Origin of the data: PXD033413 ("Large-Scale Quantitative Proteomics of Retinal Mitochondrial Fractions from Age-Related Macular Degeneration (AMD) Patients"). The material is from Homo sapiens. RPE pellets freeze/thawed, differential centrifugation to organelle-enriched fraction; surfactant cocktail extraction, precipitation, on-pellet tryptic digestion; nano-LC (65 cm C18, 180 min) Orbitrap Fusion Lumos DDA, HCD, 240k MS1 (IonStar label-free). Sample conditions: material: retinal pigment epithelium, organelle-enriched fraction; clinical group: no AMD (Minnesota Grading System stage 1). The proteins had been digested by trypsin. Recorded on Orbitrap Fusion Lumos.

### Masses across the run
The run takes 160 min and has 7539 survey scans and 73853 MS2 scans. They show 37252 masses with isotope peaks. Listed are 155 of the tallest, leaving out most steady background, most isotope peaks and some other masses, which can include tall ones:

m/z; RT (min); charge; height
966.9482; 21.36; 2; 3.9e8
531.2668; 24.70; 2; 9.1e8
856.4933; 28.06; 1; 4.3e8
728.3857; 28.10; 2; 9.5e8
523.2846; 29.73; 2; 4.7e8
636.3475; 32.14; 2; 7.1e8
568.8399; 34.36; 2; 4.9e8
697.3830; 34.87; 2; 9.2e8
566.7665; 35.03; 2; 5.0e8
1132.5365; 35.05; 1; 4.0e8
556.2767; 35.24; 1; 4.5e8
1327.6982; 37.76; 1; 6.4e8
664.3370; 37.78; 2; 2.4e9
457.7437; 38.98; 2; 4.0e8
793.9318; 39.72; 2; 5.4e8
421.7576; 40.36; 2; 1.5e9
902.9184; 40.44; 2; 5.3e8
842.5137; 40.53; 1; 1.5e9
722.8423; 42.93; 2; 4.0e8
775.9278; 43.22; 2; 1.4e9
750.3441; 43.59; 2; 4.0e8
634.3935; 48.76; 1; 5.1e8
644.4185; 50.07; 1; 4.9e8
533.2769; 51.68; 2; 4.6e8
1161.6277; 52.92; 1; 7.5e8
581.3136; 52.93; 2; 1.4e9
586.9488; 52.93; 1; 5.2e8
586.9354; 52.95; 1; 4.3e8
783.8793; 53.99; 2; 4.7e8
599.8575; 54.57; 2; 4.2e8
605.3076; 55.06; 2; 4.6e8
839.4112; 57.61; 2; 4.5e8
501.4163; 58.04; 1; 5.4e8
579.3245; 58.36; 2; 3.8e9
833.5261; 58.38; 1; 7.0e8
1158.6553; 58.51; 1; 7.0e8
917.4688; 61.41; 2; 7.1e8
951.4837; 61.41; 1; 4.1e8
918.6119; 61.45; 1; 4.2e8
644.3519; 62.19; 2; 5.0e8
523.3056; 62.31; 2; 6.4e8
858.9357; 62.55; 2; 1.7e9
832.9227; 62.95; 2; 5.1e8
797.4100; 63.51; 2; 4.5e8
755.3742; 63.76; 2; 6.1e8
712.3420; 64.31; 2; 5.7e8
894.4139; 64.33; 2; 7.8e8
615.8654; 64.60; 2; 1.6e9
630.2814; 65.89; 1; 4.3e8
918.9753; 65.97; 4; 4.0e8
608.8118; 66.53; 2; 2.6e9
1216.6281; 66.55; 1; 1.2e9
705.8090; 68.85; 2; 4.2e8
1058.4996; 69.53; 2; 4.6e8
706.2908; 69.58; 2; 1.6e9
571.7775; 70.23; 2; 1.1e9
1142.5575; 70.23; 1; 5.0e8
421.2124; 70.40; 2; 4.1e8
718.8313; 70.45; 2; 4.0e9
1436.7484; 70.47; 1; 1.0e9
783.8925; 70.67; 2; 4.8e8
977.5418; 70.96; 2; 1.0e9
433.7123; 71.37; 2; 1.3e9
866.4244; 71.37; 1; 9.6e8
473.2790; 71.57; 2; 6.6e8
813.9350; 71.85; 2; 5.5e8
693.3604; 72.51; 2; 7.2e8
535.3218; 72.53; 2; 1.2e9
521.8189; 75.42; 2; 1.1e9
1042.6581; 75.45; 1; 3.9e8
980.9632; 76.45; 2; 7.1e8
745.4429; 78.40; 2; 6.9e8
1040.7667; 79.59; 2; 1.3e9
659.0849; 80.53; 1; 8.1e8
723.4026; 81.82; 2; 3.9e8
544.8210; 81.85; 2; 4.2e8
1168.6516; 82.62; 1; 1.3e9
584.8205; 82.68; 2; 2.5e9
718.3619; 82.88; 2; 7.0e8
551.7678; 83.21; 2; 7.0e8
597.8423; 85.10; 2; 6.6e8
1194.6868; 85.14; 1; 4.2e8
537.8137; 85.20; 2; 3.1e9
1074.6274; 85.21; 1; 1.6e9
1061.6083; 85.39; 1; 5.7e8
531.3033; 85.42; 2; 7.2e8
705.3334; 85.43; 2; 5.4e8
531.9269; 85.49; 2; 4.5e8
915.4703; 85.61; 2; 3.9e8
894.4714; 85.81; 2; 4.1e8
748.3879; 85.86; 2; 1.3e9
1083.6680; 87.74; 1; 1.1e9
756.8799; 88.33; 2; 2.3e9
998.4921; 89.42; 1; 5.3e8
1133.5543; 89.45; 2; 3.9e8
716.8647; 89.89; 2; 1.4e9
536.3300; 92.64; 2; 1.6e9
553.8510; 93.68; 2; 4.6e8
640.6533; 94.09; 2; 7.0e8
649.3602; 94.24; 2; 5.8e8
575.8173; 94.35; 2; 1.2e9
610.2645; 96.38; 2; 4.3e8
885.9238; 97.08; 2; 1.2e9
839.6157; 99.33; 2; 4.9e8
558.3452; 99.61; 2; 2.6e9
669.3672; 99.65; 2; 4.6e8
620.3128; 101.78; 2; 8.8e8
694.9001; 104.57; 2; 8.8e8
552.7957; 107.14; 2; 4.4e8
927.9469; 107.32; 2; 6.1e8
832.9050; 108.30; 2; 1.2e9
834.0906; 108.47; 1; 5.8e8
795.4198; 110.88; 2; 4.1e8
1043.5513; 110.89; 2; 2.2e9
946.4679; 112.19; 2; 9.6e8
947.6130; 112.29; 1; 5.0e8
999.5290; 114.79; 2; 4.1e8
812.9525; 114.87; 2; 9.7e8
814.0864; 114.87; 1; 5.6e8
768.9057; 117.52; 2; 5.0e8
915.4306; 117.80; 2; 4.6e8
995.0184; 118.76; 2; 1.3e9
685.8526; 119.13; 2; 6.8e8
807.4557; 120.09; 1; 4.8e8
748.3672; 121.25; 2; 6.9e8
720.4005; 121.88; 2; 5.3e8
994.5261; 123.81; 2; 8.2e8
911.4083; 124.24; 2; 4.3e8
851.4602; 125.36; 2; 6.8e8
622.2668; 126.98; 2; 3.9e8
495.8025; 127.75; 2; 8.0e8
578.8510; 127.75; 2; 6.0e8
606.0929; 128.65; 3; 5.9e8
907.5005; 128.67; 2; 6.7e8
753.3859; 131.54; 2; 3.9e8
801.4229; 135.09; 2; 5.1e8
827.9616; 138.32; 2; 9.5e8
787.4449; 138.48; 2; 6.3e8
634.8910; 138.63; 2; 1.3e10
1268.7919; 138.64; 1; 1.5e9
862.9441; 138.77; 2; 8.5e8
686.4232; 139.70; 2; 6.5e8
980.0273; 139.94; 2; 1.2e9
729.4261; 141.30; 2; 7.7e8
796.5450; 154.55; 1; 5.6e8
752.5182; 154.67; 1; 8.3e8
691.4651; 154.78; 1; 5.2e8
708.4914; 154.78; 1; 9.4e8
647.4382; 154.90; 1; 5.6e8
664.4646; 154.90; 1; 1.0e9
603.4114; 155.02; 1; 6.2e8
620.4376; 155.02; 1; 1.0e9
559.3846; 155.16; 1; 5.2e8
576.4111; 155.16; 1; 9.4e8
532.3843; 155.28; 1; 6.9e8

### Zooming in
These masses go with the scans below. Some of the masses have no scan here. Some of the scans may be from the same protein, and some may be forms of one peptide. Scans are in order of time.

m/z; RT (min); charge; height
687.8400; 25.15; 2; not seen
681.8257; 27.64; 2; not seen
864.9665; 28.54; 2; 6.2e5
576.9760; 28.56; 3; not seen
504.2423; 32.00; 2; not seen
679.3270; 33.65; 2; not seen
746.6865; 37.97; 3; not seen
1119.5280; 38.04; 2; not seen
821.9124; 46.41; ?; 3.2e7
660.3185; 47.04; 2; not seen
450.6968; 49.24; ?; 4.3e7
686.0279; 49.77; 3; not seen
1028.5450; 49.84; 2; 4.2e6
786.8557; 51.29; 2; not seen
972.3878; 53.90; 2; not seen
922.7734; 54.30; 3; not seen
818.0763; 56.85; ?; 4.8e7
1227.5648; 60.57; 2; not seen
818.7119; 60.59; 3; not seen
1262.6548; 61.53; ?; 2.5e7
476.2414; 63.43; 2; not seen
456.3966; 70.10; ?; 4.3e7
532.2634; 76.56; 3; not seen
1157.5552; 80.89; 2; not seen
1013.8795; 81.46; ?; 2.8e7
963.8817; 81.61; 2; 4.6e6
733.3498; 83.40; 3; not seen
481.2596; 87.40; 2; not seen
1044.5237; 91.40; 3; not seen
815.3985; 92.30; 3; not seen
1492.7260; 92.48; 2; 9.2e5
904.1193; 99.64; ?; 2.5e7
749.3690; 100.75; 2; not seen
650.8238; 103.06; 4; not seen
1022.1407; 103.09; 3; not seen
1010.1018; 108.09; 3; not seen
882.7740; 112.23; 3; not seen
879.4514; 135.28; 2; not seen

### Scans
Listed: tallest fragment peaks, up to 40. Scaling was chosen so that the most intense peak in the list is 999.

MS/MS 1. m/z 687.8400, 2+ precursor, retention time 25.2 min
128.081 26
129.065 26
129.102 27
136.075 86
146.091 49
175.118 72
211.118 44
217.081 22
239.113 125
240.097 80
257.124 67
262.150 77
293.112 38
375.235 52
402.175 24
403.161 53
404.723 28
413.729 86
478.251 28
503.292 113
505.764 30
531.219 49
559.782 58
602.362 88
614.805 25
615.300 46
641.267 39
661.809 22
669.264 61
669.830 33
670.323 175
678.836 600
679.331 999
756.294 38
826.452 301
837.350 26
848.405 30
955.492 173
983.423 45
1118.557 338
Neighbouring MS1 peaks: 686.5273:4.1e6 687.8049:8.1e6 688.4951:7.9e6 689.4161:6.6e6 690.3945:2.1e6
Ranking:
#1 QQYEHSVQISR, high
From: SEC14-like protein 2 (SEC14L2, O76054)
Labelled peaks: 679.331 = p-NH3++, 678.836 = p-H2O++, 1118.557 = y9, 826.452 = y7, 955.492 = y8, 239.113 = b2-H2O, 503.292 = y4, 602.362 = y5, 413.729 = y7++, 136.075 = immonium Y, 240.097 = b2-NH3, 262.150 = y2, 175.118 = y1, 257.124 = b2, 669.264 = b5-NH3, 559.782 = y9++, 403.161 = b3-NH3, 375.235 = y3, 531.219 = b4-H2O, 615.300 = y10-NH3++, 983.423 = b8-NH3, 756.294 = b6-NH3, 293.112 = YE internal, 404.723 = y7-H2O++, 478.251 = y8++, 614.805 = y10-H2O++, 402.175 = b3-H2O

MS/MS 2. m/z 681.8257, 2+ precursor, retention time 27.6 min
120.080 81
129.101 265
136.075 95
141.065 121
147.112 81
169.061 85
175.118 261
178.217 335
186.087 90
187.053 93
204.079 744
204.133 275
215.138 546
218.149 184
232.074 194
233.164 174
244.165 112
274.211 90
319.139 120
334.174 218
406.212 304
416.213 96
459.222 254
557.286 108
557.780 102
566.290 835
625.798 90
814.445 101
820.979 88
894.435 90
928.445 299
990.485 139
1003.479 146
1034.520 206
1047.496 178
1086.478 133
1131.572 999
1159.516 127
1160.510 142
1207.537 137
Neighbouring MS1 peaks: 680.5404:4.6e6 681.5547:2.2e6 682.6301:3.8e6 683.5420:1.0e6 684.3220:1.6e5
Ranking:
#1 C(+57.02)APGYLREPDGK, high
From: Low-density lipoprotein receptor-related protein 2 (LRP2, P98164)
Labelled peaks: 1131.572 = y10, 566.290 = y10++, 204.079 = a2, 204.133 = y2, 129.101 = y1-H2O, 334.174 = GYL internal, 1034.520 = y9, 232.074 = b2, 1160.510 = b10 iso1, 1159.516 = b10, 557.286 = y10-H2O++, 557.780 = y10-NH3++, 814.445 = y7, 416.213 = y4, 136.075 = immonium Y, 147.112 = y1

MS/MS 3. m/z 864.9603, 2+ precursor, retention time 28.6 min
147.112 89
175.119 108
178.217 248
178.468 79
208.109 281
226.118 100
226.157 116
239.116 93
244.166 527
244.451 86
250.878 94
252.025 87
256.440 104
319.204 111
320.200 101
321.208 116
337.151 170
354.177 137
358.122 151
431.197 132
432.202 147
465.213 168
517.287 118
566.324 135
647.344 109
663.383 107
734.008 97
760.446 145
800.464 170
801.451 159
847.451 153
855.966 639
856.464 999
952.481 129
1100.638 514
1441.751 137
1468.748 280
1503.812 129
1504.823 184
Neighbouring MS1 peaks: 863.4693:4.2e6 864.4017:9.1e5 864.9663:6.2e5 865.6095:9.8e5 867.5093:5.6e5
Ranking:
#1 QPQQFPSRPPPPQPK, high
From: Disintegrin and metalloproteinase domain-containing protein 9 (ADAM9, Q13443)
Labelled peaks: 856.464 = p-NH3++, 855.966 = p-H2O++, 244.166 = y2, 1100.638 = y10, 208.109 = b2-H2O, 1468.748 = b13-NH3, 1504.823 = y13 iso1, 337.151 = b3-NH3, 465.213 = b4-NH3, 760.446 = y7, 354.177 = b3, 566.324 = y5, 1503.812 = y13, 952.481 = b8-NH3, 226.157 = y2-H2O, 663.383 = y6, 226.118 = b2, 147.112 = y1

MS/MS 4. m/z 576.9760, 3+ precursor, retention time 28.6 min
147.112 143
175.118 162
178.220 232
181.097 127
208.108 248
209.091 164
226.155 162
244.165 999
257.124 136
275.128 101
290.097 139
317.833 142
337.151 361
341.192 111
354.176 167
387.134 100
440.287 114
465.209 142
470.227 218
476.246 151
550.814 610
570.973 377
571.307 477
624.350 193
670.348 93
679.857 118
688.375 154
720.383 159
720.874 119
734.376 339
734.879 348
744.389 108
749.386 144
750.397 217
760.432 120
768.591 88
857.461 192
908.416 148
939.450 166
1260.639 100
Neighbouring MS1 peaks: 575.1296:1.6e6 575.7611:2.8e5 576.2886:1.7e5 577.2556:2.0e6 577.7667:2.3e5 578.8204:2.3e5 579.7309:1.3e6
The same neutral mass as scan 3, at another charge and at about the same time. Recurring here: scan 3's b3, y1, y2 and y7.
Ranking:
#1 QPQQFPSRPPPPQPK, high
From: Disintegrin and metalloproteinase domain-containing protein 9 (ADAM9, Q13443)
Labelled peaks: 244.165 = y2, 550.814 = y10++, 571.307 = p-H2O+++ iso1, 570.973 = p-H2O+++, 337.151 = b3-NH3, 734.879 = b13-H2O++ iso1, 734.376 = b13-H2O++, 208.108 = b2-H2O, 624.350 = y11++, 354.176 = b3, 209.091 = b2-NH3, 226.155 = y2-H2O, 688.375 = y12++, 476.246 = b8-H2O++, 147.112 = y1, 465.209 = b4-NH3, 257.124 = QQ internal, 760.432 = y7, 679.857 = y12-NH3++, 341.192 = PSR internal, 1260.639 = b11, 670.348 = b12-H2O++

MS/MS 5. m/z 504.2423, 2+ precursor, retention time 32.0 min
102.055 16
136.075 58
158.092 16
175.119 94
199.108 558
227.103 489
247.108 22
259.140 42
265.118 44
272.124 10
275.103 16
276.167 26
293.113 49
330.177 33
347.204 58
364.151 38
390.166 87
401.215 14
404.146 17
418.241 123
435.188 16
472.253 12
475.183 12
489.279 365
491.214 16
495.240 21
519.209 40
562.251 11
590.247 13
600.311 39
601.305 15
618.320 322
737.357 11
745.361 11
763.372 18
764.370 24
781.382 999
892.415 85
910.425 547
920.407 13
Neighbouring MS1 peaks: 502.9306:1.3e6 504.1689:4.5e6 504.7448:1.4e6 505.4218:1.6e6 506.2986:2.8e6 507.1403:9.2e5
Ranking: none found

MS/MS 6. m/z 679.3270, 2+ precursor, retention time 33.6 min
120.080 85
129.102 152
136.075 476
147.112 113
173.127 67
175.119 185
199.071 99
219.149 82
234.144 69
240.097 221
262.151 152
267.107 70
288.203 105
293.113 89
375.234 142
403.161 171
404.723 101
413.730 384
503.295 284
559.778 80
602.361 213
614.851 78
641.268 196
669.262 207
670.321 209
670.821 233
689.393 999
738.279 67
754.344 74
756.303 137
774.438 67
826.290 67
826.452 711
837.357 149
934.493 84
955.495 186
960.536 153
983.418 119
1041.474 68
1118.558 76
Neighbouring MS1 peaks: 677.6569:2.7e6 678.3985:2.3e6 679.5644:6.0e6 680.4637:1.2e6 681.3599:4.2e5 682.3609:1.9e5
Compared with scan 1, the neutral mass is about 17.03 Da lighter. Shared peaks include that scan's y3, y4, y5, y7, y7++, y8, y9 and y9++. Shifted by that mass: that scan's b2 to 240.097.
Ranking:
#1 (-17.03)-QQYEHSVQISR, high
From: SEC14-like protein 2 (SEC14L2, O76054)
Labelled peaks: 689.393 = y6, 826.452 = y7, 136.075 = immonium Y, 413.730 = y7++, 503.295 = y4, 670.821 = p-NH3++, 240.097 = b2, 602.361 = y5, 670.321 = p-H2O++, 669.262 = b5, 641.268 = a5, 955.495 = y8, 175.119 = y1, 403.161 = b3, 262.151 = y2, 837.357 = b7-H2O, 375.234 = y3, 983.418 = b8, 404.723 = y7-H2O++, 293.113 = YE internal, 559.778 = y9++, 1118.558 = y9, 267.107 = EH internal, 738.279 = b6-H2O

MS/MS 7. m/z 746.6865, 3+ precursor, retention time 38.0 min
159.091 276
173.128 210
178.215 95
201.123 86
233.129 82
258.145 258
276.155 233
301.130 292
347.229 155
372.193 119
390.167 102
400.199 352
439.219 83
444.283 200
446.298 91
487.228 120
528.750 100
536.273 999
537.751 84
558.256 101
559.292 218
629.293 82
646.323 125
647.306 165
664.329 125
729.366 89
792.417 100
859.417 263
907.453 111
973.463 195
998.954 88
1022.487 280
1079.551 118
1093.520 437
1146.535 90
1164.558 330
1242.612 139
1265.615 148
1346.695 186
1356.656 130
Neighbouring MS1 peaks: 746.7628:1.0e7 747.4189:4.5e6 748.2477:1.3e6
Ranking:
#1 KLGEMWNNTAADDKQPYEK, high
From: High mobility group protein B1 (HMGB1, P09429)
Labelled peaks: 536.273 = y4, 1093.520 = y9, 1164.558 = y10, 301.130 = WN internal, 1022.487 = y8, 159.091 = immonium W, 859.417 = b7, 258.145 = y2-H2O, 276.155 = y2, 559.292 = b5, 973.463 = b8, 647.306 = y5-NH3, 1265.615 = y11, 664.329 = y5, 646.323 = y5-H2O, 487.228 = b8++, 907.453 = y7, 390.167 = PYE internal, 792.417 = y6, 528.750 = b9-H2O++, 1146.535 = y10-H2O, 998.954 = y17++, 537.751 = b9++, 439.219 = y3

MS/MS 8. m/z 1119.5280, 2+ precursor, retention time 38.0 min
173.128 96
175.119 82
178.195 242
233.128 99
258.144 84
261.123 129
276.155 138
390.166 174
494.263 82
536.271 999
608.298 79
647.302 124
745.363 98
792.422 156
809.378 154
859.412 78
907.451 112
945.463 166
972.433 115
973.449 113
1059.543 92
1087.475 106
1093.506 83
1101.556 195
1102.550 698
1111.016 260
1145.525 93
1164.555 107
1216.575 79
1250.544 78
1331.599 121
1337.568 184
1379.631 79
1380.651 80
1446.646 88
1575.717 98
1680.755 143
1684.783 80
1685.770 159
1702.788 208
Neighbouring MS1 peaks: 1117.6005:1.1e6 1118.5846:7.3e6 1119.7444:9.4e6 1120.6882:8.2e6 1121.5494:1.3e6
The same neutral mass as scan 7, at another charge and at about the same time. Shared peaks include scan 7's b7, b8, y2, y4, y6, y7, y9 and y10.
Ranking:
#1 KLGEMWNNTAADDKQPYEK, high
From: High mobility group protein B1 (HMGB1, P09429)
Labelled peaks: 536.271 = y4, 1111.016 = p-NH3++, 1702.788 = b15, 390.166 = PYE internal, 945.463 = a8, 1685.770 = b15-NH3, 792.422 = y6, 276.155 = y2, 261.123 = PY internal, 647.302 = y5-NH3, 1331.599 = b12, 973.449 = b8, 907.451 = y7, 1164.555 = y10, 233.128 = PY-CO internal, 745.363 = b6, 1145.525 = b10, 1446.646 = b13, 258.144 = y2-H2O, 1093.506 = y9, 1684.783 = b15-H2O, 1216.575 = b11, 1379.631 = y12, 859.412 = b7

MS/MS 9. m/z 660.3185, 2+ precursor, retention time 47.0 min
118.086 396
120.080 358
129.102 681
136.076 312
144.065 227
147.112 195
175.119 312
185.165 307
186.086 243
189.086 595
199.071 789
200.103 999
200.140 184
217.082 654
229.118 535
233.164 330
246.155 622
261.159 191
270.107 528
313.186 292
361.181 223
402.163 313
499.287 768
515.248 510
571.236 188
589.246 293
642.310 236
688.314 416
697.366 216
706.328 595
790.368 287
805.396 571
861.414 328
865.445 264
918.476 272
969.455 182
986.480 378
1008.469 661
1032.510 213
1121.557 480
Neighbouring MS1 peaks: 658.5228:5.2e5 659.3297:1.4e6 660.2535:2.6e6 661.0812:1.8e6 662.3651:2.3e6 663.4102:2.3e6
Ranking:
#1 DTANLVKEDSEV, high
From: Low-density lipoprotein receptor-related protein 2 (LRP2, P98164)
Labelled peaks: 199.071 = b2-H2O, 217.082 = b2, 189.086 = a2, 706.328 = y6, 805.396 = y7, 229.118 = y2-H2O, 270.107 = b3-H2O, 515.248 = b5, 688.314 = y6-H2O, 118.086 = y1, 986.480 = b9, 402.163 = b4, 918.476 = y8, 186.086 = AN internal, 1032.510 = y9, 969.455 = b9-NH3

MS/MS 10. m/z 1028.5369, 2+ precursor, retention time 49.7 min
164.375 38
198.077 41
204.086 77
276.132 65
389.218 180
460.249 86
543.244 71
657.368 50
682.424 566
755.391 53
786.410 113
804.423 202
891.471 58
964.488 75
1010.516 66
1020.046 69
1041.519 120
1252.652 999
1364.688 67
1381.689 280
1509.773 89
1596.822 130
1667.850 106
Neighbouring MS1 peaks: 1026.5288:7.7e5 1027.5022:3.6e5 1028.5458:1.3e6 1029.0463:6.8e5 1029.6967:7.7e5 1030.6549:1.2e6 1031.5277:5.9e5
Ranking:
#1 IFQASKEPENTEPPTVIR, fairly high
From: Low-density lipoprotein receptor-related protein 2 (LRP2, P98164)
Labelled peaks: 1252.652 = y11, 682.424 = y6, 1381.689 = y12, 804.423 = b7, 389.218 = b3, 1596.822 = y14, 786.410 = b7-H2O, 1667.850 = y15, 1509.773 = y13, 460.249 = b4, 1364.688 = y12-NH3, 276.132 = FQ internal, 755.391 = y13++, 657.368 = b6-H2O

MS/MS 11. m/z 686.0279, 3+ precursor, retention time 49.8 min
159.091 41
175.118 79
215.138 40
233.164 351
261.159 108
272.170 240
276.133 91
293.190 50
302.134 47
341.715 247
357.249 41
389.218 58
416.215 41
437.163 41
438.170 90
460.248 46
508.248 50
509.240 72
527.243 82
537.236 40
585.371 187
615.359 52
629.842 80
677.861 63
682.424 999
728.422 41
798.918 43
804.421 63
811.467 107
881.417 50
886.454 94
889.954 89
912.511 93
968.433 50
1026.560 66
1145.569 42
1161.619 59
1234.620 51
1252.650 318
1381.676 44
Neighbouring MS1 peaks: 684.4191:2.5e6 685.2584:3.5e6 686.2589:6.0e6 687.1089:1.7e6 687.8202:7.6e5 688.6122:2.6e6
The same neutral mass as scan 10, at another charge and at about the same time. Shared peaks include that scan's b3, b4, b7, y6, y11 and y12.
Ranking:
#1 IFQASKEPENTEPPTVIR, high
From: Low-density lipoprotein receptor-related protein 2 (LRP2, P98164)
Labelled peaks: 682.424 = y6, 233.164 = a2, 1252.650 = y11, 341.715 = y6++, 585.371 = y5, 261.159 = b2, 811.467 = y7, 912.511 = y8, 276.133 = FQ internal, 889.954 = y16-NH3++, 175.118 = y1, 1026.560 = y9, 804.421 = b7, 389.218 = b3, 293.190 = y5++, 460.248 = b4, 1381.676 = y12, 798.918 = y14++, 416.215 = ASKE internal

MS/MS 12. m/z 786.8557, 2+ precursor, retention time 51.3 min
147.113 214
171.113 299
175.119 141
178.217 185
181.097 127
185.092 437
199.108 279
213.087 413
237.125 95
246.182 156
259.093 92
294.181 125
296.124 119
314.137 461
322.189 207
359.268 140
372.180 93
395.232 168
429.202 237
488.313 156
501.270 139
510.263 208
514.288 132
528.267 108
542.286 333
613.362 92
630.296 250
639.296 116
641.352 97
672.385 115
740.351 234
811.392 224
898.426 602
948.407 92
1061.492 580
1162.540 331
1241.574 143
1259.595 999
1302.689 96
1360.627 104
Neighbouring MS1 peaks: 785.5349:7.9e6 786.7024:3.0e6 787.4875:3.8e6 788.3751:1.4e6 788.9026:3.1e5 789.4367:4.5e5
Ranking:
#1 DPTPTYSATEDTFK, high
From: Low-density lipoprotein receptor-related protein 2 (LRP2, P98164)
Labelled peaks: 1259.595 = y11, 898.426 = y8, 1061.492 = y9, 314.137 = b3, 185.092 = a2, 213.087 = b2, 1162.540 = y10, 171.113 = PT-CO internal, 199.108 = PT internal, 630.296 = y11++, 740.351 = y6, 811.392 = y7, 147.113 = y1, 510.263 = y4, 395.232 = y3, 1241.574 = y11-H2O, 181.097 = PT-H2O internal, 294.181 = y2, 296.124 = b3-H2O, 639.296 = y5, 1360.627 = y12

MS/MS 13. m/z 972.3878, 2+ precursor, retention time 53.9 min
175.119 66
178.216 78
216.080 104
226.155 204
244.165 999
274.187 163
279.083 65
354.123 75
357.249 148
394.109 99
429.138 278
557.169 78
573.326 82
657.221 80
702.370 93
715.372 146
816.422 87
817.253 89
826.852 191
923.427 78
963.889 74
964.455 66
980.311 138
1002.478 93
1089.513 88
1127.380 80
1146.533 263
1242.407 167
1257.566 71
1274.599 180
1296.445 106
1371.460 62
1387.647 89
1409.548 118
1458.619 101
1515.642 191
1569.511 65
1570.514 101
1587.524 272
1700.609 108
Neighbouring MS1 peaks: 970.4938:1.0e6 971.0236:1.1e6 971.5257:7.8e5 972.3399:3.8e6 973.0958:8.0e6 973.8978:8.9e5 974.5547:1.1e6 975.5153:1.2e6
Ranking:
#1 C(+57.02)MHGGNC(+57.02)YFDETDLPK, high
From: Low-density lipoprotein receptor-related protein 2 (LRP2, P98164)
Labelled peaks: 244.165 = y2, 429.138 = b3, 1587.524 = b13, 226.155 = y2-H2O, 1515.642 = y13, 826.852 = y14++, 1242.407 = b10, 357.249 = y3, 980.311 = b8, 1700.609 = b14, 1570.514 = b13-NH3, 1458.619 = y12, 702.370 = y6, 817.253 = b7, 573.326 = y5, 1127.380 = b9, 657.221 = b6, 964.455 = y8, 1569.511 = b13-H2O, 1371.460 = b11
Apparently also in the isolation window: M(+15.99)MDYLQGSGETPQTDVR (2+), giving 175.119 = y1, 274.187 = y2, 279.083 = b2, 394.109 = b3, 557.169 = b4, 715.372 = y6, 816.422 = y7, 1002.478 = y9, 1089.513 = y10, 1146.533 = y11, 1274.599 = y12

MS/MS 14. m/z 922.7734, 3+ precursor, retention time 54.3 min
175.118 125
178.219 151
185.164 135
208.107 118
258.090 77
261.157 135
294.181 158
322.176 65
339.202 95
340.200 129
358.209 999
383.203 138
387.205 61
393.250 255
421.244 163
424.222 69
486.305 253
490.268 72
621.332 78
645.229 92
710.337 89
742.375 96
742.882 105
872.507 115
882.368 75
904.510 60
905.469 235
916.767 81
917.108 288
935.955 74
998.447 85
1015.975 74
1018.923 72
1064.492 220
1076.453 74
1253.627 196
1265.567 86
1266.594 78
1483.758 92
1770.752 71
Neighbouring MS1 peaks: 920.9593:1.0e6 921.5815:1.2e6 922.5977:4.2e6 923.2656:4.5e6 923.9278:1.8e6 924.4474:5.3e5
Ranking:
#1 QPIVSNPC(+57.02)GTNN(+0.98)GGC(+57.02)SHLC(+57.02)LIKPGGK, fairly high
From: Low-density lipoprotein receptor-related protein 2 (LRP2, P98164)
Labelled peaks: 358.209 = y4, 917.108 = p-NH3+++, 486.305 = y5, 1064.492 = y20++, 421.244 = b4-NH3, 261.157 = y3, 340.200 = y4-H2O, 208.107 = b2-H2O, 872.507 = y8, 742.882 = y14++ iso1, 742.375 = y14++, 339.202 = b3, 1483.758 = y14, 645.229 = PC(+57.02)GTNN(+0.98) internal, 1265.567 = b12-H2O, 916.767 = p-H2O+++, 621.332 = b6-H2O, 258.090 = PC(+57.02) internal, 882.368 = b17-H2O++, 935.955 = y18++, 1015.975 = y19++, 1018.923 = b19-H2O++, 322.176 = b3-NH3, 387.205 = LC(+57.02)L internal

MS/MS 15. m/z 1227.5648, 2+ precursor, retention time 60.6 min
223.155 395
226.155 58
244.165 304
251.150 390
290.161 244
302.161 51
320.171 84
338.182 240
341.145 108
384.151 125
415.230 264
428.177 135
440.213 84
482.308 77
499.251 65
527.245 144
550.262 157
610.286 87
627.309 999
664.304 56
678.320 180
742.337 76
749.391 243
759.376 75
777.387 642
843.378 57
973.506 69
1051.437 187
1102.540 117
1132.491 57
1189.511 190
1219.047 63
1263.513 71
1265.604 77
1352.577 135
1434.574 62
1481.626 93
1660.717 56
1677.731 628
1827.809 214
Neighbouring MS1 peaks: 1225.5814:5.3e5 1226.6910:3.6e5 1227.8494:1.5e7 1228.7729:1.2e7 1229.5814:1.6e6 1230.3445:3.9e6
Ranking:
#1 HISPDQVPVEYGGTMTDPDGNPK, high
From: SEC14-like protein 2 (SEC14L2, O76054)
Labelled peaks: 627.309 = y6, 777.387 = b7, 1677.731 = y16, 223.155 = a2, 251.150 = b2, 244.165 = y2, 415.230 = y4, 749.391 = a7, 338.182 = b3, 1827.809 = b17, 1189.511 = y12, 678.320 = b6, 550.262 = b5, 1352.577 = y13, 428.177 = SPDQ internal, 384.151 = PDGN internal, 1102.540 = b10, 341.145 = PDQ internal, 1481.626 = y14, 610.286 = y6-NH3, 320.171 = b3-H2O, 440.213 = PDQV internal, 1265.604 = b11, 742.337 = y7, 759.376 = b7-H2O, 973.506 = b9, 1219.047 = p-NH3++, 226.155 = y2-H2O, 843.378 = y8, 1132.491 = y11, 1660.717 = y16-NH3

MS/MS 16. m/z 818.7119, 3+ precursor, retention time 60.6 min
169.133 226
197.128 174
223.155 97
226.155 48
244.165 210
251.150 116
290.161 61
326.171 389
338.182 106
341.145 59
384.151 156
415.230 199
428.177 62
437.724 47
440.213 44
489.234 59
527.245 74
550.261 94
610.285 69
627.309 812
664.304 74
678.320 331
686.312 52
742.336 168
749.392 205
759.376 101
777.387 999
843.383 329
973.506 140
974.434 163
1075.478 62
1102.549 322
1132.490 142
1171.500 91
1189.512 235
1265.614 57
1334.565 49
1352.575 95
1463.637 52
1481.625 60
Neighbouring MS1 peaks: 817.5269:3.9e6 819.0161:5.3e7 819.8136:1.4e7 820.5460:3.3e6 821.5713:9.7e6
Same neutral mass as scan 15, in a different charge state and at about the same time. Recurring here: scan 15's y4, y6, y7, y8, y11, y12, y13 and y14.
Ranking:
#1 HISPDQVPVEYGGTMTDPDGNPK, high
From: SEC14-like protein 2 (SEC14L2, O76054)
Labelled peaks: 777.387 = b7, 627.309 = y6, 326.171 = PVE internal, 678.320 = b6, 843.383 = y8, 1102.549 = b10, 1189.512 = y12, 169.133 = VP-CO internal, 244.165 = y2, 749.392 = a7, 415.230 = y4, 197.128 = VP internal, 742.336 = y7, 384.151 = PDGN internal, 1132.490 = y11, 973.506 = b9, 251.150 = b2, 338.182 = b3, 759.376 = b7-H2O, 223.155 = a2, 1352.575 = y13, 550.261 = b5, 1171.500 = y12-H2O, 610.285 = y6-NH3, 1075.478 = y10, 428.177 = SPDQ internal, 1481.625 = y14, 341.145 = PDQ internal, 489.234 = PVEY internal, 1265.614 = b11, 1334.565 = y13-H2O, 226.155 = y2-H2O, 437.724 = b8++, 440.213 = PDQV internal

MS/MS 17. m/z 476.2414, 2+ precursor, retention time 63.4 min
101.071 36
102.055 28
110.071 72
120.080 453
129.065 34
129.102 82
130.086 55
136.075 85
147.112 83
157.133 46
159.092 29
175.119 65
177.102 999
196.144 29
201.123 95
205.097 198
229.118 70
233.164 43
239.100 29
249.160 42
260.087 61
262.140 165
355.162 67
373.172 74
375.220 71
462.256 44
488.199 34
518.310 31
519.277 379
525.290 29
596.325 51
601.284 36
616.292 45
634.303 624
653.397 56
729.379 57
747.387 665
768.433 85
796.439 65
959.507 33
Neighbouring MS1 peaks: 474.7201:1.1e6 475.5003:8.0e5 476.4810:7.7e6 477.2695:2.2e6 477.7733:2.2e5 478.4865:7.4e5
Ranking:
#1 GFLDGSLDK, high
From: Cytochrome P450 20A1 (CYP20A1, Q6UW02)
Labelled peaks: 177.102 = a2, 747.387 = y7, 634.303 = y6, 120.080 = immonium F, 519.277 = y5, 205.097 = b2, 262.140 = y2, 201.123 = SL internal, 147.112 = y1, 129.102 = y1-H2O, 373.172 = LDGS internal, 375.220 = y3, 229.118 = LD internal, 260.087 = DGS internal, 729.379 = y7-H2O, 130.086 = y1-NH3, 616.292 = y6-H2O, 462.256 = y4

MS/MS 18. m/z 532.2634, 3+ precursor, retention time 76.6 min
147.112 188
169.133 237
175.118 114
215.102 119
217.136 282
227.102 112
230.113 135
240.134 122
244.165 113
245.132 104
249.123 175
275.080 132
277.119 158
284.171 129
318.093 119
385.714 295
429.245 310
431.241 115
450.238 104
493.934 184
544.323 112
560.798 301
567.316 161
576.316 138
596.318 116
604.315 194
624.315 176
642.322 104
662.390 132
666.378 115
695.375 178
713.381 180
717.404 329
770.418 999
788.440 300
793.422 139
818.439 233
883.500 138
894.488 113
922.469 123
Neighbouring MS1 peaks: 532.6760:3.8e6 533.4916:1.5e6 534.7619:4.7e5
Ranking:
#1 NC(+57.02)LSPEDIIDKYK, fairly high
From: Trafficking protein particle complex subunit 9 (TRAPPC9, Q96Q05)
Labelled peaks: 560.798 = y9++, 604.315 = y10++, 147.112 = y1, 275.080 = b2, 666.378 = y5, 894.488 = y7
Apparently also in the isolation window: EKVEVQLPELFHK (3+), giving 284.171 = y2, 431.241 = y3, 544.323 = y4, 713.381 = b6, 770.418 = y6, 883.500 = y7

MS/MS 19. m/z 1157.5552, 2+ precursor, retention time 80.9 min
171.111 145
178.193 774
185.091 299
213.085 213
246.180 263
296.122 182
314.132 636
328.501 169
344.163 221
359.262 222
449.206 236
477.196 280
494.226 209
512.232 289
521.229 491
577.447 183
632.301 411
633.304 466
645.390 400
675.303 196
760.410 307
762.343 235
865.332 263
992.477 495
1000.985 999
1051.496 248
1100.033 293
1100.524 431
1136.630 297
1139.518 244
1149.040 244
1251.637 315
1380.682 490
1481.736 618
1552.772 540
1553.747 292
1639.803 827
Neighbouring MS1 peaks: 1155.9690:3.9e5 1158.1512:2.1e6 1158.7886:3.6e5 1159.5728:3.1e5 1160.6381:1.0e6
Compared with scan 12, the neutral mass is about 741.40 Da heavier. Shared peaks include scan 12's b2 and b3. Moved by the same mass: that scan's y3 to 1136.630 (y10 here), y4 to 1251.637 (y11 here), y5 to 1380.682 (y12 here), y6 to 1481.736 (y13 here), y7 to 1552.772 (y14 here).
Ranking:
#1 DPTPTYSATEDTFKDTANLVK, high
From: Low-density lipoprotein receptor-related protein 2 (LRP2, P98164)
Labelled peaks: 1000.985 = y18++, 1639.803 = y15, 314.132 = b3, 1481.736 = y13, 1552.772 = y14, 992.477 = y18-NH3++, 1380.682 = y12, 645.390 = y6, 1251.637 = y11, 760.410 = y7, 185.091 = a2, 1136.630 = y10, 1100.033 = y20++, 512.232 = b5, 246.180 = y2, 1051.496 = y19++, 1149.040 = p-NH3++, 359.262 = y3, 213.085 = b2, 494.226 = b5-H2O, 675.303 = b6, 296.122 = b3-H2O

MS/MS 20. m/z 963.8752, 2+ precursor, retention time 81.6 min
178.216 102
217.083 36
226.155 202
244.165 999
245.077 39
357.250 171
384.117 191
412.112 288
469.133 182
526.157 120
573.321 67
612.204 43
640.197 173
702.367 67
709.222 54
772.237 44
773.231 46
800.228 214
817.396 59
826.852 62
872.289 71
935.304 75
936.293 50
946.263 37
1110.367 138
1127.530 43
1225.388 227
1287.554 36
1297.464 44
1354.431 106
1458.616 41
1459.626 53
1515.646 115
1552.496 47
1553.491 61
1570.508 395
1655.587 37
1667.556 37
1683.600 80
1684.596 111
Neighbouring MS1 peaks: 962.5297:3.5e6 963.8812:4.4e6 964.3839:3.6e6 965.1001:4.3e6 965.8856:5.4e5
Against scan 13, this peptide measures about 17.03 Da lighter. Recurring here: scan 13's y2, y3, y5, y6, y12, y13 and y14++. Moved by the same mass: scan 13's b3 to 412.112, b6 to 640.197, b7 to 800.228, b9 to 1110.367, b10 to 1225.388.
Ranking:
#1 C(+39.99)MHGGNC(+57.02)YFDETDLPK, medium
From: Low-density lipoprotein receptor-related protein 2 (LRP2, P98164), if the peptide is right
Labelled peaks: 244.165 = y2, 1570.508 = b13, 412.112 = b3, 1225.388 = b10, 800.228 = b7, 226.155 = y2-H2O, 384.117 = a3, 469.133 = b4, 640.197 = b6, 357.250 = y3, 1110.367 = b9, 526.157 = b5, 1515.646 = y13, 1684.596 = b14 iso1, 1354.431 = b11, 1683.600 = b14, 702.367 = y6, 573.321 = y5, 826.852 = y14++, 1553.491 = b13-NH3, 817.396 = y7, 1459.626 = y12 iso1, 1552.496 = b13-H2O, 772.237 = a7, 612.204 = a6, 1127.530 = y9, 1458.616 = y12, 245.077 = DE internal, 1655.587 = a14, 946.263 = b8-NH3, 217.083 = TD internal, 1287.554 = y10

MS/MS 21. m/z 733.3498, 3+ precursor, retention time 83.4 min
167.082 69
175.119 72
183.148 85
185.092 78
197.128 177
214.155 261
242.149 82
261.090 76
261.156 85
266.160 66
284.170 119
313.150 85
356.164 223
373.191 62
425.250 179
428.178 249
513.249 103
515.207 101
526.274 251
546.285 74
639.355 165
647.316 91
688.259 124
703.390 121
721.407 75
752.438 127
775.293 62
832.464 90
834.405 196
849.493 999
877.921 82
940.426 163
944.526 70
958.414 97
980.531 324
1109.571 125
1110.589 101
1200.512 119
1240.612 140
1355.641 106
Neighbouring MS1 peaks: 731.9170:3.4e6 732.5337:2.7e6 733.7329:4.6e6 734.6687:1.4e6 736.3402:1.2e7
Ranking:
#1 QLMASPSQDMEMPLINQHK, high
From: Tyrosine-protein kinase transmembrane receptor ROR2 (ROR2, Q01974)
Labelled peaks: 849.493 = y7, 980.531 = y8, 214.155 = a2, 526.274 = y4, 428.178 = PSQD internal, 356.164 = b3-NH3, 834.405 = y14++, 425.250 = y7++, 639.355 = y5, 940.426 = b9-H2O, 1240.612 = y10, 752.438 = y6, 1109.571 = y9, 688.259 = PSQDME internal, 703.390 = PLINQH internal, 284.170 = y2, 1200.512 = b11-H2O, 1355.641 = y11, 513.249 = b5-H2O, 832.464 = y7-NH3, 313.150 = PSQ internal, 877.921 = y15++, 242.149 = b2, 185.092 = SP internal, 261.090 = ME internal, 546.285 = y9-H2O++, 167.082 = SP-H2O internal, 266.160 = y2-H2O, 373.191 = b3

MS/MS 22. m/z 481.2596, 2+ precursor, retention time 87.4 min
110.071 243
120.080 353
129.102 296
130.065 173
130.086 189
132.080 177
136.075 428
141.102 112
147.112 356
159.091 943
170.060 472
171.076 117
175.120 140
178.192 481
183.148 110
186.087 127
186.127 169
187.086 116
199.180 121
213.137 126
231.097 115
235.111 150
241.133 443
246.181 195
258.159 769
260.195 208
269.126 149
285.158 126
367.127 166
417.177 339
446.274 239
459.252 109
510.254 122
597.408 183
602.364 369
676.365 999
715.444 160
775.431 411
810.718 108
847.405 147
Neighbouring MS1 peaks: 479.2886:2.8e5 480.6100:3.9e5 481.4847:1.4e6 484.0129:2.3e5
Ranking:
#1 WVTEWLK, high
From: Leucine-rich repeat transmembrane protein FLRT2 (FLRT2, O43155)
Labelled peaks: 676.365 = y5, 159.091 = immonium W, 258.159 = a2, 775.431 = y6, 147.112 = y1, 417.177 = TEW internal, 129.102 = y1-H2O, 446.274 = y3, 260.195 = y2, 130.086 = y1-NH3

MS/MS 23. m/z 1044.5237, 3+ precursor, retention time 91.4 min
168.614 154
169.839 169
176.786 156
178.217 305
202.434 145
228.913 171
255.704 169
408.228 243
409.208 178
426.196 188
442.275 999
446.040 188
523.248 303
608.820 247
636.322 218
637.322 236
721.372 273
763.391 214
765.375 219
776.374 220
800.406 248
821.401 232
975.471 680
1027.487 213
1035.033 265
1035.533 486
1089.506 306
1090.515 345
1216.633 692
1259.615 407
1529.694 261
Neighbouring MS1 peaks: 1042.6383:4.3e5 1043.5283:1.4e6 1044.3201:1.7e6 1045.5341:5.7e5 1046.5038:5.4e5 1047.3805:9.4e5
Ranking:
#1 HRPGAQEVLIDPGALTTN(+0.98)GINPDTSTEIGR picked at isotope +1, low
From: Trafficking protein particle complex subunit 9 (TRAPPC9, Q96Q05), if the peptide is right
Labelled peaks: 1216.633 = b11, 975.471 = y9, 1259.615 = y12, 1090.515 = y10 iso1, 1089.506 = y10, 721.372 = b14++, 608.820 = b11++, 776.374 = b7, 763.391 = y7

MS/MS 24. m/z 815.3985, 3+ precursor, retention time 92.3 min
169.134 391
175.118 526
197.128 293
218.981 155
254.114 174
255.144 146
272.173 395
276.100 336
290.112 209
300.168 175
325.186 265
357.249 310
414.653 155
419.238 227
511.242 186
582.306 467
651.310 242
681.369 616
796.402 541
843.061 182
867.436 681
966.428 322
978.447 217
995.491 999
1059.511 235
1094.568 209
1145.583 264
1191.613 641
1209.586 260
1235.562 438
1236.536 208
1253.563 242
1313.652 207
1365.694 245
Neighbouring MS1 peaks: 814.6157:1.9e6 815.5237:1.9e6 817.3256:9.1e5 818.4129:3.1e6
Ranking:
#1 LDDGHLNNSLSSPVQADVYFPR, high
From: Galectin-related protein (LGALSL, Q3ZCW2)
Labelled peaks: 995.491 = y8, 867.436 = y7, 1191.613 = y10, 681.369 = y5, 796.402 = y6, 175.118 = y1, 582.306 = y4, 1235.562 = b12-H2O, 272.173 = y2, 169.134 = PV-CO internal, 966.428 = b9, 197.128 = PV internal, 325.186 = PVQ internal, 1365.694 = y12, 651.310 = b6, 1253.563 = b12, 419.238 = y3, 1094.568 = y9, 1236.536 = b12-NH3, 255.144 = y2-NH3

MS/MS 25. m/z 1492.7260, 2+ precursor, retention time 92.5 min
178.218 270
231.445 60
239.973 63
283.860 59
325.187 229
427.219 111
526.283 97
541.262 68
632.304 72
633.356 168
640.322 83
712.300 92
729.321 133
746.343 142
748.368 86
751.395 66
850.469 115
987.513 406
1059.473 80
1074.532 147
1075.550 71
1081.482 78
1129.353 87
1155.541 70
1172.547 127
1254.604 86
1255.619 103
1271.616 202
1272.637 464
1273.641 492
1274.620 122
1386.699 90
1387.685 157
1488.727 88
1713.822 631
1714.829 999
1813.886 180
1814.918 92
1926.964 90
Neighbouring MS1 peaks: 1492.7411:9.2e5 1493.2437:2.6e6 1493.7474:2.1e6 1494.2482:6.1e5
Ranking:
#1 NYGSPINPSEIVPETNPTSPAADGTQVTK, fairly high
From: Low-density lipoprotein receptor-related protein 2 (LRP2, P98164)
Labelled peaks: 1714.829 = y17 iso1, 1713.822 = y17, 1273.641 = y25-NH3++, 1272.637 = y13, 987.513 = y10, 325.187 = PIN internal, 1271.616 = b12, 633.356 = y6, 1074.532 = y11, 746.343 = b7, 729.321 = b7-NH3, 1172.547 = b11, 427.219 = PSEI internal, 1255.619 = y13-NH3, 526.283 = PSEIV internal, 1386.699 = y14, 1254.604 = b12-NH3, 1059.473 = b10, 632.304 = b6, 1155.541 = b11-NH3

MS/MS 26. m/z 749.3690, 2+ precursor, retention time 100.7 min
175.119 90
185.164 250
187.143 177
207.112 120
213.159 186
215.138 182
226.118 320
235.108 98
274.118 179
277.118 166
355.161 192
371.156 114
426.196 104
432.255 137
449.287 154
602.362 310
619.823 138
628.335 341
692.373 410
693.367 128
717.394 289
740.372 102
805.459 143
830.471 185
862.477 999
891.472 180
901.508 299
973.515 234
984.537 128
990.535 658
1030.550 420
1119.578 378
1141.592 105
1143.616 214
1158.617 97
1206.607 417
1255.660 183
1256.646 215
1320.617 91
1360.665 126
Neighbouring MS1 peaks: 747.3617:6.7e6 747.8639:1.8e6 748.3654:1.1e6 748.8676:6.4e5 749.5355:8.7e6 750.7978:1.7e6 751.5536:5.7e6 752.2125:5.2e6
Ranking:
#1 GSFSEQGINE(+14.02)FLR, low
#2 GSFSEQGINEFLR(+14.02), very low
Positional isomers that this scan does not fully resolve.
From: Protein disulfide-isomerase A6 (PDIA6, Q15084), if the peptide is right
Labelled peaks, taking the likeliest candidate: 862.477 = y7, 990.535 = y8, 1206.607 = y10, 692.373 = y5, 1119.578 = y9, 973.515 = y8-NH3, 274.118 = b3-H2O, 805.459 = y6, 175.119 = y1

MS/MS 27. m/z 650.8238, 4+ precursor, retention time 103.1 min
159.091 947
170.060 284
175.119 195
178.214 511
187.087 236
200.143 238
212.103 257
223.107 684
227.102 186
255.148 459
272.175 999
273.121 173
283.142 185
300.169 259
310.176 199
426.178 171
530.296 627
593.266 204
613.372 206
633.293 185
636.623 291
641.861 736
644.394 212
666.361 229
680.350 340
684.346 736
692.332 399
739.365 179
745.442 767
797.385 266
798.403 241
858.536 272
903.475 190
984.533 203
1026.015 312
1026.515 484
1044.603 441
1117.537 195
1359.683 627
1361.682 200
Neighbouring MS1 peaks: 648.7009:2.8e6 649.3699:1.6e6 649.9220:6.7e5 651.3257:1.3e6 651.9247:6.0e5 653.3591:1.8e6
Ranking:
#1 WLSYPETQHVPLSQHMLGFAMK, low
From: Cytochrome P450 20A1 (CYP20A1, Q6UW02), if the peptide is right
Labelled peaks: 272.175 = a2, 159.091 = immonium W, 684.346 = y18+++, 1359.683 = y12, 1026.515 = y18++ iso1, 692.332 = PETQHV internal, 680.350 = y12++, 1026.015 = y18++, 300.169 = b2, 798.403 = y14++, 666.361 = y6, 593.266 = PETQH internal, 1117.537 = b19-H2O++

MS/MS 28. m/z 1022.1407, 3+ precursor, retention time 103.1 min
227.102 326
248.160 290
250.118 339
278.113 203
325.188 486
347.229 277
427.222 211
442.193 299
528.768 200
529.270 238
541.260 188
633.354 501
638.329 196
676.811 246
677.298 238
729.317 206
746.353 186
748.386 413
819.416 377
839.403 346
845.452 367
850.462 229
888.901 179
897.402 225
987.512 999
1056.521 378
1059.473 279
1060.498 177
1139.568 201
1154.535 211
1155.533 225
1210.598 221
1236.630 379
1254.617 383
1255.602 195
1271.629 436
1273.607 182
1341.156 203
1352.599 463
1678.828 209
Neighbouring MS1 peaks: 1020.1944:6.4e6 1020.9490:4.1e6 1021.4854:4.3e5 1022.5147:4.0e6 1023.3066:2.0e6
Relative to scan 25, this peptide measures about 79.96 Da heavier. Recurring here: scan 25's b7, b10, b12, y6 and y10. Shifted by that mass: that scan's y13 to 1352.599.
Ranking:
#1 NYGSPINPSEIVPETNPTS(+79.97)PAADGTQVTK, fairly high
From: Low-density lipoprotein receptor-related protein 2 (LRP2, P98164)
Labelled peaks: 987.512 = y10, 633.354 = y6, 325.188 = PIN internal, 1352.599 = y13, 1271.629 = b12, 748.386 = y7, 1254.617 = b12-NH3, 1056.521 = y11-H3PO4, 819.416 = y8, 250.118 = a2, 227.102 = PE internal, 442.193 = PETN internal, 248.160 = y2, 1059.473 = b10, 347.229 = y3, 676.811 = y13++, 529.270 = y11-H3PO4++ iso1, 897.402 = y17++, 1155.533 = b11-NH3, 1154.535 = b11-H2O, 427.222 = PSEI internal, 729.317 = b7-NH3, 278.113 = b2, 528.768 = y11-H3PO4++, 746.353 = b7, 1273.607 = y24++, 888.901 = y17-NH3++

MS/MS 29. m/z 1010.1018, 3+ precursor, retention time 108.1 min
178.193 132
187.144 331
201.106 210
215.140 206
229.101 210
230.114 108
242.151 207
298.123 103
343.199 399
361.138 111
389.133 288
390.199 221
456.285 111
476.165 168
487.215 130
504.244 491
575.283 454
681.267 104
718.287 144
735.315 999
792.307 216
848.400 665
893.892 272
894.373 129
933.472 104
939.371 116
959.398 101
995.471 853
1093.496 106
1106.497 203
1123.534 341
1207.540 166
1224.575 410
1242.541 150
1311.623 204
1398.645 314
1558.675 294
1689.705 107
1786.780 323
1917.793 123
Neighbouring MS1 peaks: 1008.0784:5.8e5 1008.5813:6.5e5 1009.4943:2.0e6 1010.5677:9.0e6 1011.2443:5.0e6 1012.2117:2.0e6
Ranking:
#1 TLQLSGSTYC(+57.02)MPMC(+57.02)SSTQFLC(+57.02)ANNEK, high
From: Low-density lipoprotein receptor-related protein 2 (LRP2, P98164)
Labelled peaks: 735.315 = y6, 995.471 = y8, 848.400 = y7, 504.244 = y4, 575.283 = y5, 1224.575 = y10, 343.199 = b3, 1123.534 = y9, 187.144 = a2, 1786.780 = y15, 1398.645 = y12, 1558.675 = y13, 389.133 = C(+57.02)MP internal, 893.892 = y15++, 390.199 = y3, 229.101 = MP internal, 201.106 = MP-CO internal, 242.151 = LQ internal, 215.140 = b2, 1311.623 = y11, 1106.497 = y9-NH3, 476.165 = PMC(+57.02)S internal, 1207.540 = y10-NH3, 1242.541 = b11, 718.287 = y6-NH3, 487.215 = y4-NH3, 1917.793 = y16, 456.285 = b4, 230.114 = TQ internal, 1689.705 = y14, 1093.496 = b10-H2O, 933.472 = b9-H2O, 959.398 = y16++

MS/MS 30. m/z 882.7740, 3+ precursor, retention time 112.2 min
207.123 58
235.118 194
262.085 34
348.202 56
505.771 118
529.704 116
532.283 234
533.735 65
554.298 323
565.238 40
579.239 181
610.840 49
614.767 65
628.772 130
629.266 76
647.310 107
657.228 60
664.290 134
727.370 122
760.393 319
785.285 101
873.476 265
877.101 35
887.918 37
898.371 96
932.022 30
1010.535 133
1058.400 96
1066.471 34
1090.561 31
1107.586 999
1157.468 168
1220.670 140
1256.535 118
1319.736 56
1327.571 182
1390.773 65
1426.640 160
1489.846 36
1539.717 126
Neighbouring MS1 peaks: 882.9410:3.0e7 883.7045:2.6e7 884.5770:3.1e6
Ranking:
#1 TC(+57.02)EEHQLC(+57.02)VVAVLPHILDTGAAGR, high
From: Protein disulfide-isomerase A6 (PDIA6, Q15084)
Labelled peaks: 1107.586 = y11, 554.298 = y11++, 760.393 = y8, 873.476 = y9, 532.283 = y6, 235.118 = PH internal, 1327.571 = b11, 579.239 = b9++, 1157.468 = b9, 1426.640 = b12, 1220.670 = y12, 664.290 = b11++, 1010.535 = y10, 628.772 = b10++, 1539.717 = b13, 505.771 = y10++, 1256.535 = b10, 529.704 = b8++, 647.310 = y7, 785.285 = b6, 898.371 = b7, 1058.400 = b8, 1390.773 = y14, 657.228 = b5, 207.123 = PH-CO internal, 348.202 = LPH internal, 1319.736 = y13, 610.840 = y12++, 1489.846 = y15, 877.101 = p-NH3+++, 262.085 = b2, 1090.561 = y11-NH3

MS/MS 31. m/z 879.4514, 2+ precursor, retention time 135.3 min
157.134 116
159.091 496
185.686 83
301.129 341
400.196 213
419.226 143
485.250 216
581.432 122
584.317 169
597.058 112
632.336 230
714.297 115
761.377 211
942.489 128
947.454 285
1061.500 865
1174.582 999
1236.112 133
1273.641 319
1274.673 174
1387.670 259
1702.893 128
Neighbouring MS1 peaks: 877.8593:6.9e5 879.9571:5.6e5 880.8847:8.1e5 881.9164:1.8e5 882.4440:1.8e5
Ranking:
#1 AIWNVINWENVTE(+14.02)R, medium
#2 AIWNVINWENVTER(+14.02), very low
Positional isomers that this scan does not fully resolve.
From: Superoxide dismutase [Mn], mitochondrial (SOD2, P04179)
Labelled peaks, taking the likeliest candidate: 1174.582 = y9, 1061.500 = y8, 159.091 = immonium W, 301.129 = WN internal, 1273.641 = y10, 947.454 = y7, 632.336 = y5, 485.250 = b4, 400.196 = WNV internal, 761.377 = y6, 584.317 = b5, 419.226 = y3, 157.134 = a2

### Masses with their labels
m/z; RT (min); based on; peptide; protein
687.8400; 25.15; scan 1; QQYEHSVQISR; SEC14L2
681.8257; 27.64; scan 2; C(+57.02)APGYLREPDGK; LRP2
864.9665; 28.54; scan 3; QPQQFPSRPPPPQPK; ADAM9
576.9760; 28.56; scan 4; QPQQFPSRPPPPQPK; ADAM9
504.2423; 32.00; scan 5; unknown; -
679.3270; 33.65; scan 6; (-17.03)-QQYEHSVQISR; SEC14L2
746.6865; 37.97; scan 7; KLGEMWNNTAADDKQPYEK; HMGB1
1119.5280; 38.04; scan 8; KLGEMWNNTAADDKQPYEK; HMGB1
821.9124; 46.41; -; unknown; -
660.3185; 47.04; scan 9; DTANLVKEDSEV; LRP2
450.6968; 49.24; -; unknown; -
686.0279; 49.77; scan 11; IFQASKEPENTEPPTVIR; LRP2
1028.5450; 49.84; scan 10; IFQASKEPENTEPPTVIR; LRP2
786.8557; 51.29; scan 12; DPTPTYSATEDTFK; LRP2
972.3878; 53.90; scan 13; C(+57.02)MHGGNC(+57.02)YFDETDLPK; LRP2
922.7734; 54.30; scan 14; QPIVSNPC(+57.02)GTNN(+0.98)GGC(+57.02)SHLC(+57.02)LIKPGGK; LRP2
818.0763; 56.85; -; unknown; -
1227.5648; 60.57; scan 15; HISPDQVPVEYGGTMTDPDGNPK; SEC14L2
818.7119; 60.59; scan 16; HISPDQVPVEYGGTMTDPDGNPK; SEC14L2
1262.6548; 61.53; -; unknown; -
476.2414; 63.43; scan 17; GFLDGSLDK; CYP20A1
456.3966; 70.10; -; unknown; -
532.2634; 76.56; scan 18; NC(+57.02)LSPEDIIDKYK; TRAPPC9
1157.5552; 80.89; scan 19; DPTPTYSATEDTFKDTANLVK; LRP2
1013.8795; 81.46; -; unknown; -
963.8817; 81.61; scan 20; C(+39.99)MHGGNC(+57.02)YFDETDLPK (uncertain); LRP2, if the peptide is right
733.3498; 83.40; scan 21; QLMASPSQDMEMPLINQHK; ROR2
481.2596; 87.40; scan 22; WVTEWLK; FLRT2
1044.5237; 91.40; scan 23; HRPGAQEVLIDPGALTTN(+0.98)GINPDTSTEIGR picked at isotope +1 (uncertain); TRAPPC9, if the peptide is right
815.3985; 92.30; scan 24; LDDGHLNNSLSSPVQADVYFPR; LGALSL
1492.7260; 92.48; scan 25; NYGSPINPSEIVPETNPTSPAADGTQVTK; LRP2
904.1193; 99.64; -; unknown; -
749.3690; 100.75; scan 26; GSFSEQGINE(+14.02)FLR (uncertain); PDIA6, if the peptide is right
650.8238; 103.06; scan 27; WLSYPETQHVPLSQHMLGFAMK (uncertain); CYP20A1, if the peptide is right
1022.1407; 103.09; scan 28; NYGSPINPSEIVPETNPTS(+79.97)PAADGTQVTK; LRP2
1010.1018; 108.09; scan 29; TLQLSGSTYC(+57.02)MPMC(+57.02)SSTQFLC(+57.02)ANNEK; LRP2
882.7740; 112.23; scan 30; TC(+57.02)EEHQLC(+57.02)VVAVLPHILDTGAAGR; PDIA6
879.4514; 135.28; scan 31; AIWNVINWENVTE(+14.02)R (site uncertain); SOD2

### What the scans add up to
- Scans 1, 6, 15 and 16: 2 peptides of SEC14-like protein 2 (SEC14L2, O76054). These scans cover residues 231-253 and 276-286 of its 403 residues.
- Scans 2, 9, 10, 11, 12, 13, 14, 19, 25, 28 and 29: 9 peptides of Low-density lipoprotein receptor-related protein 2 (LRP2, P98164). These scans cover residues 2300-2317, 3178-3189, 3462-3487, 3499-3524, 4383-4398, 4551-4579 and 4630-4655 of its 4655 residues. Scan 20 may belong here too.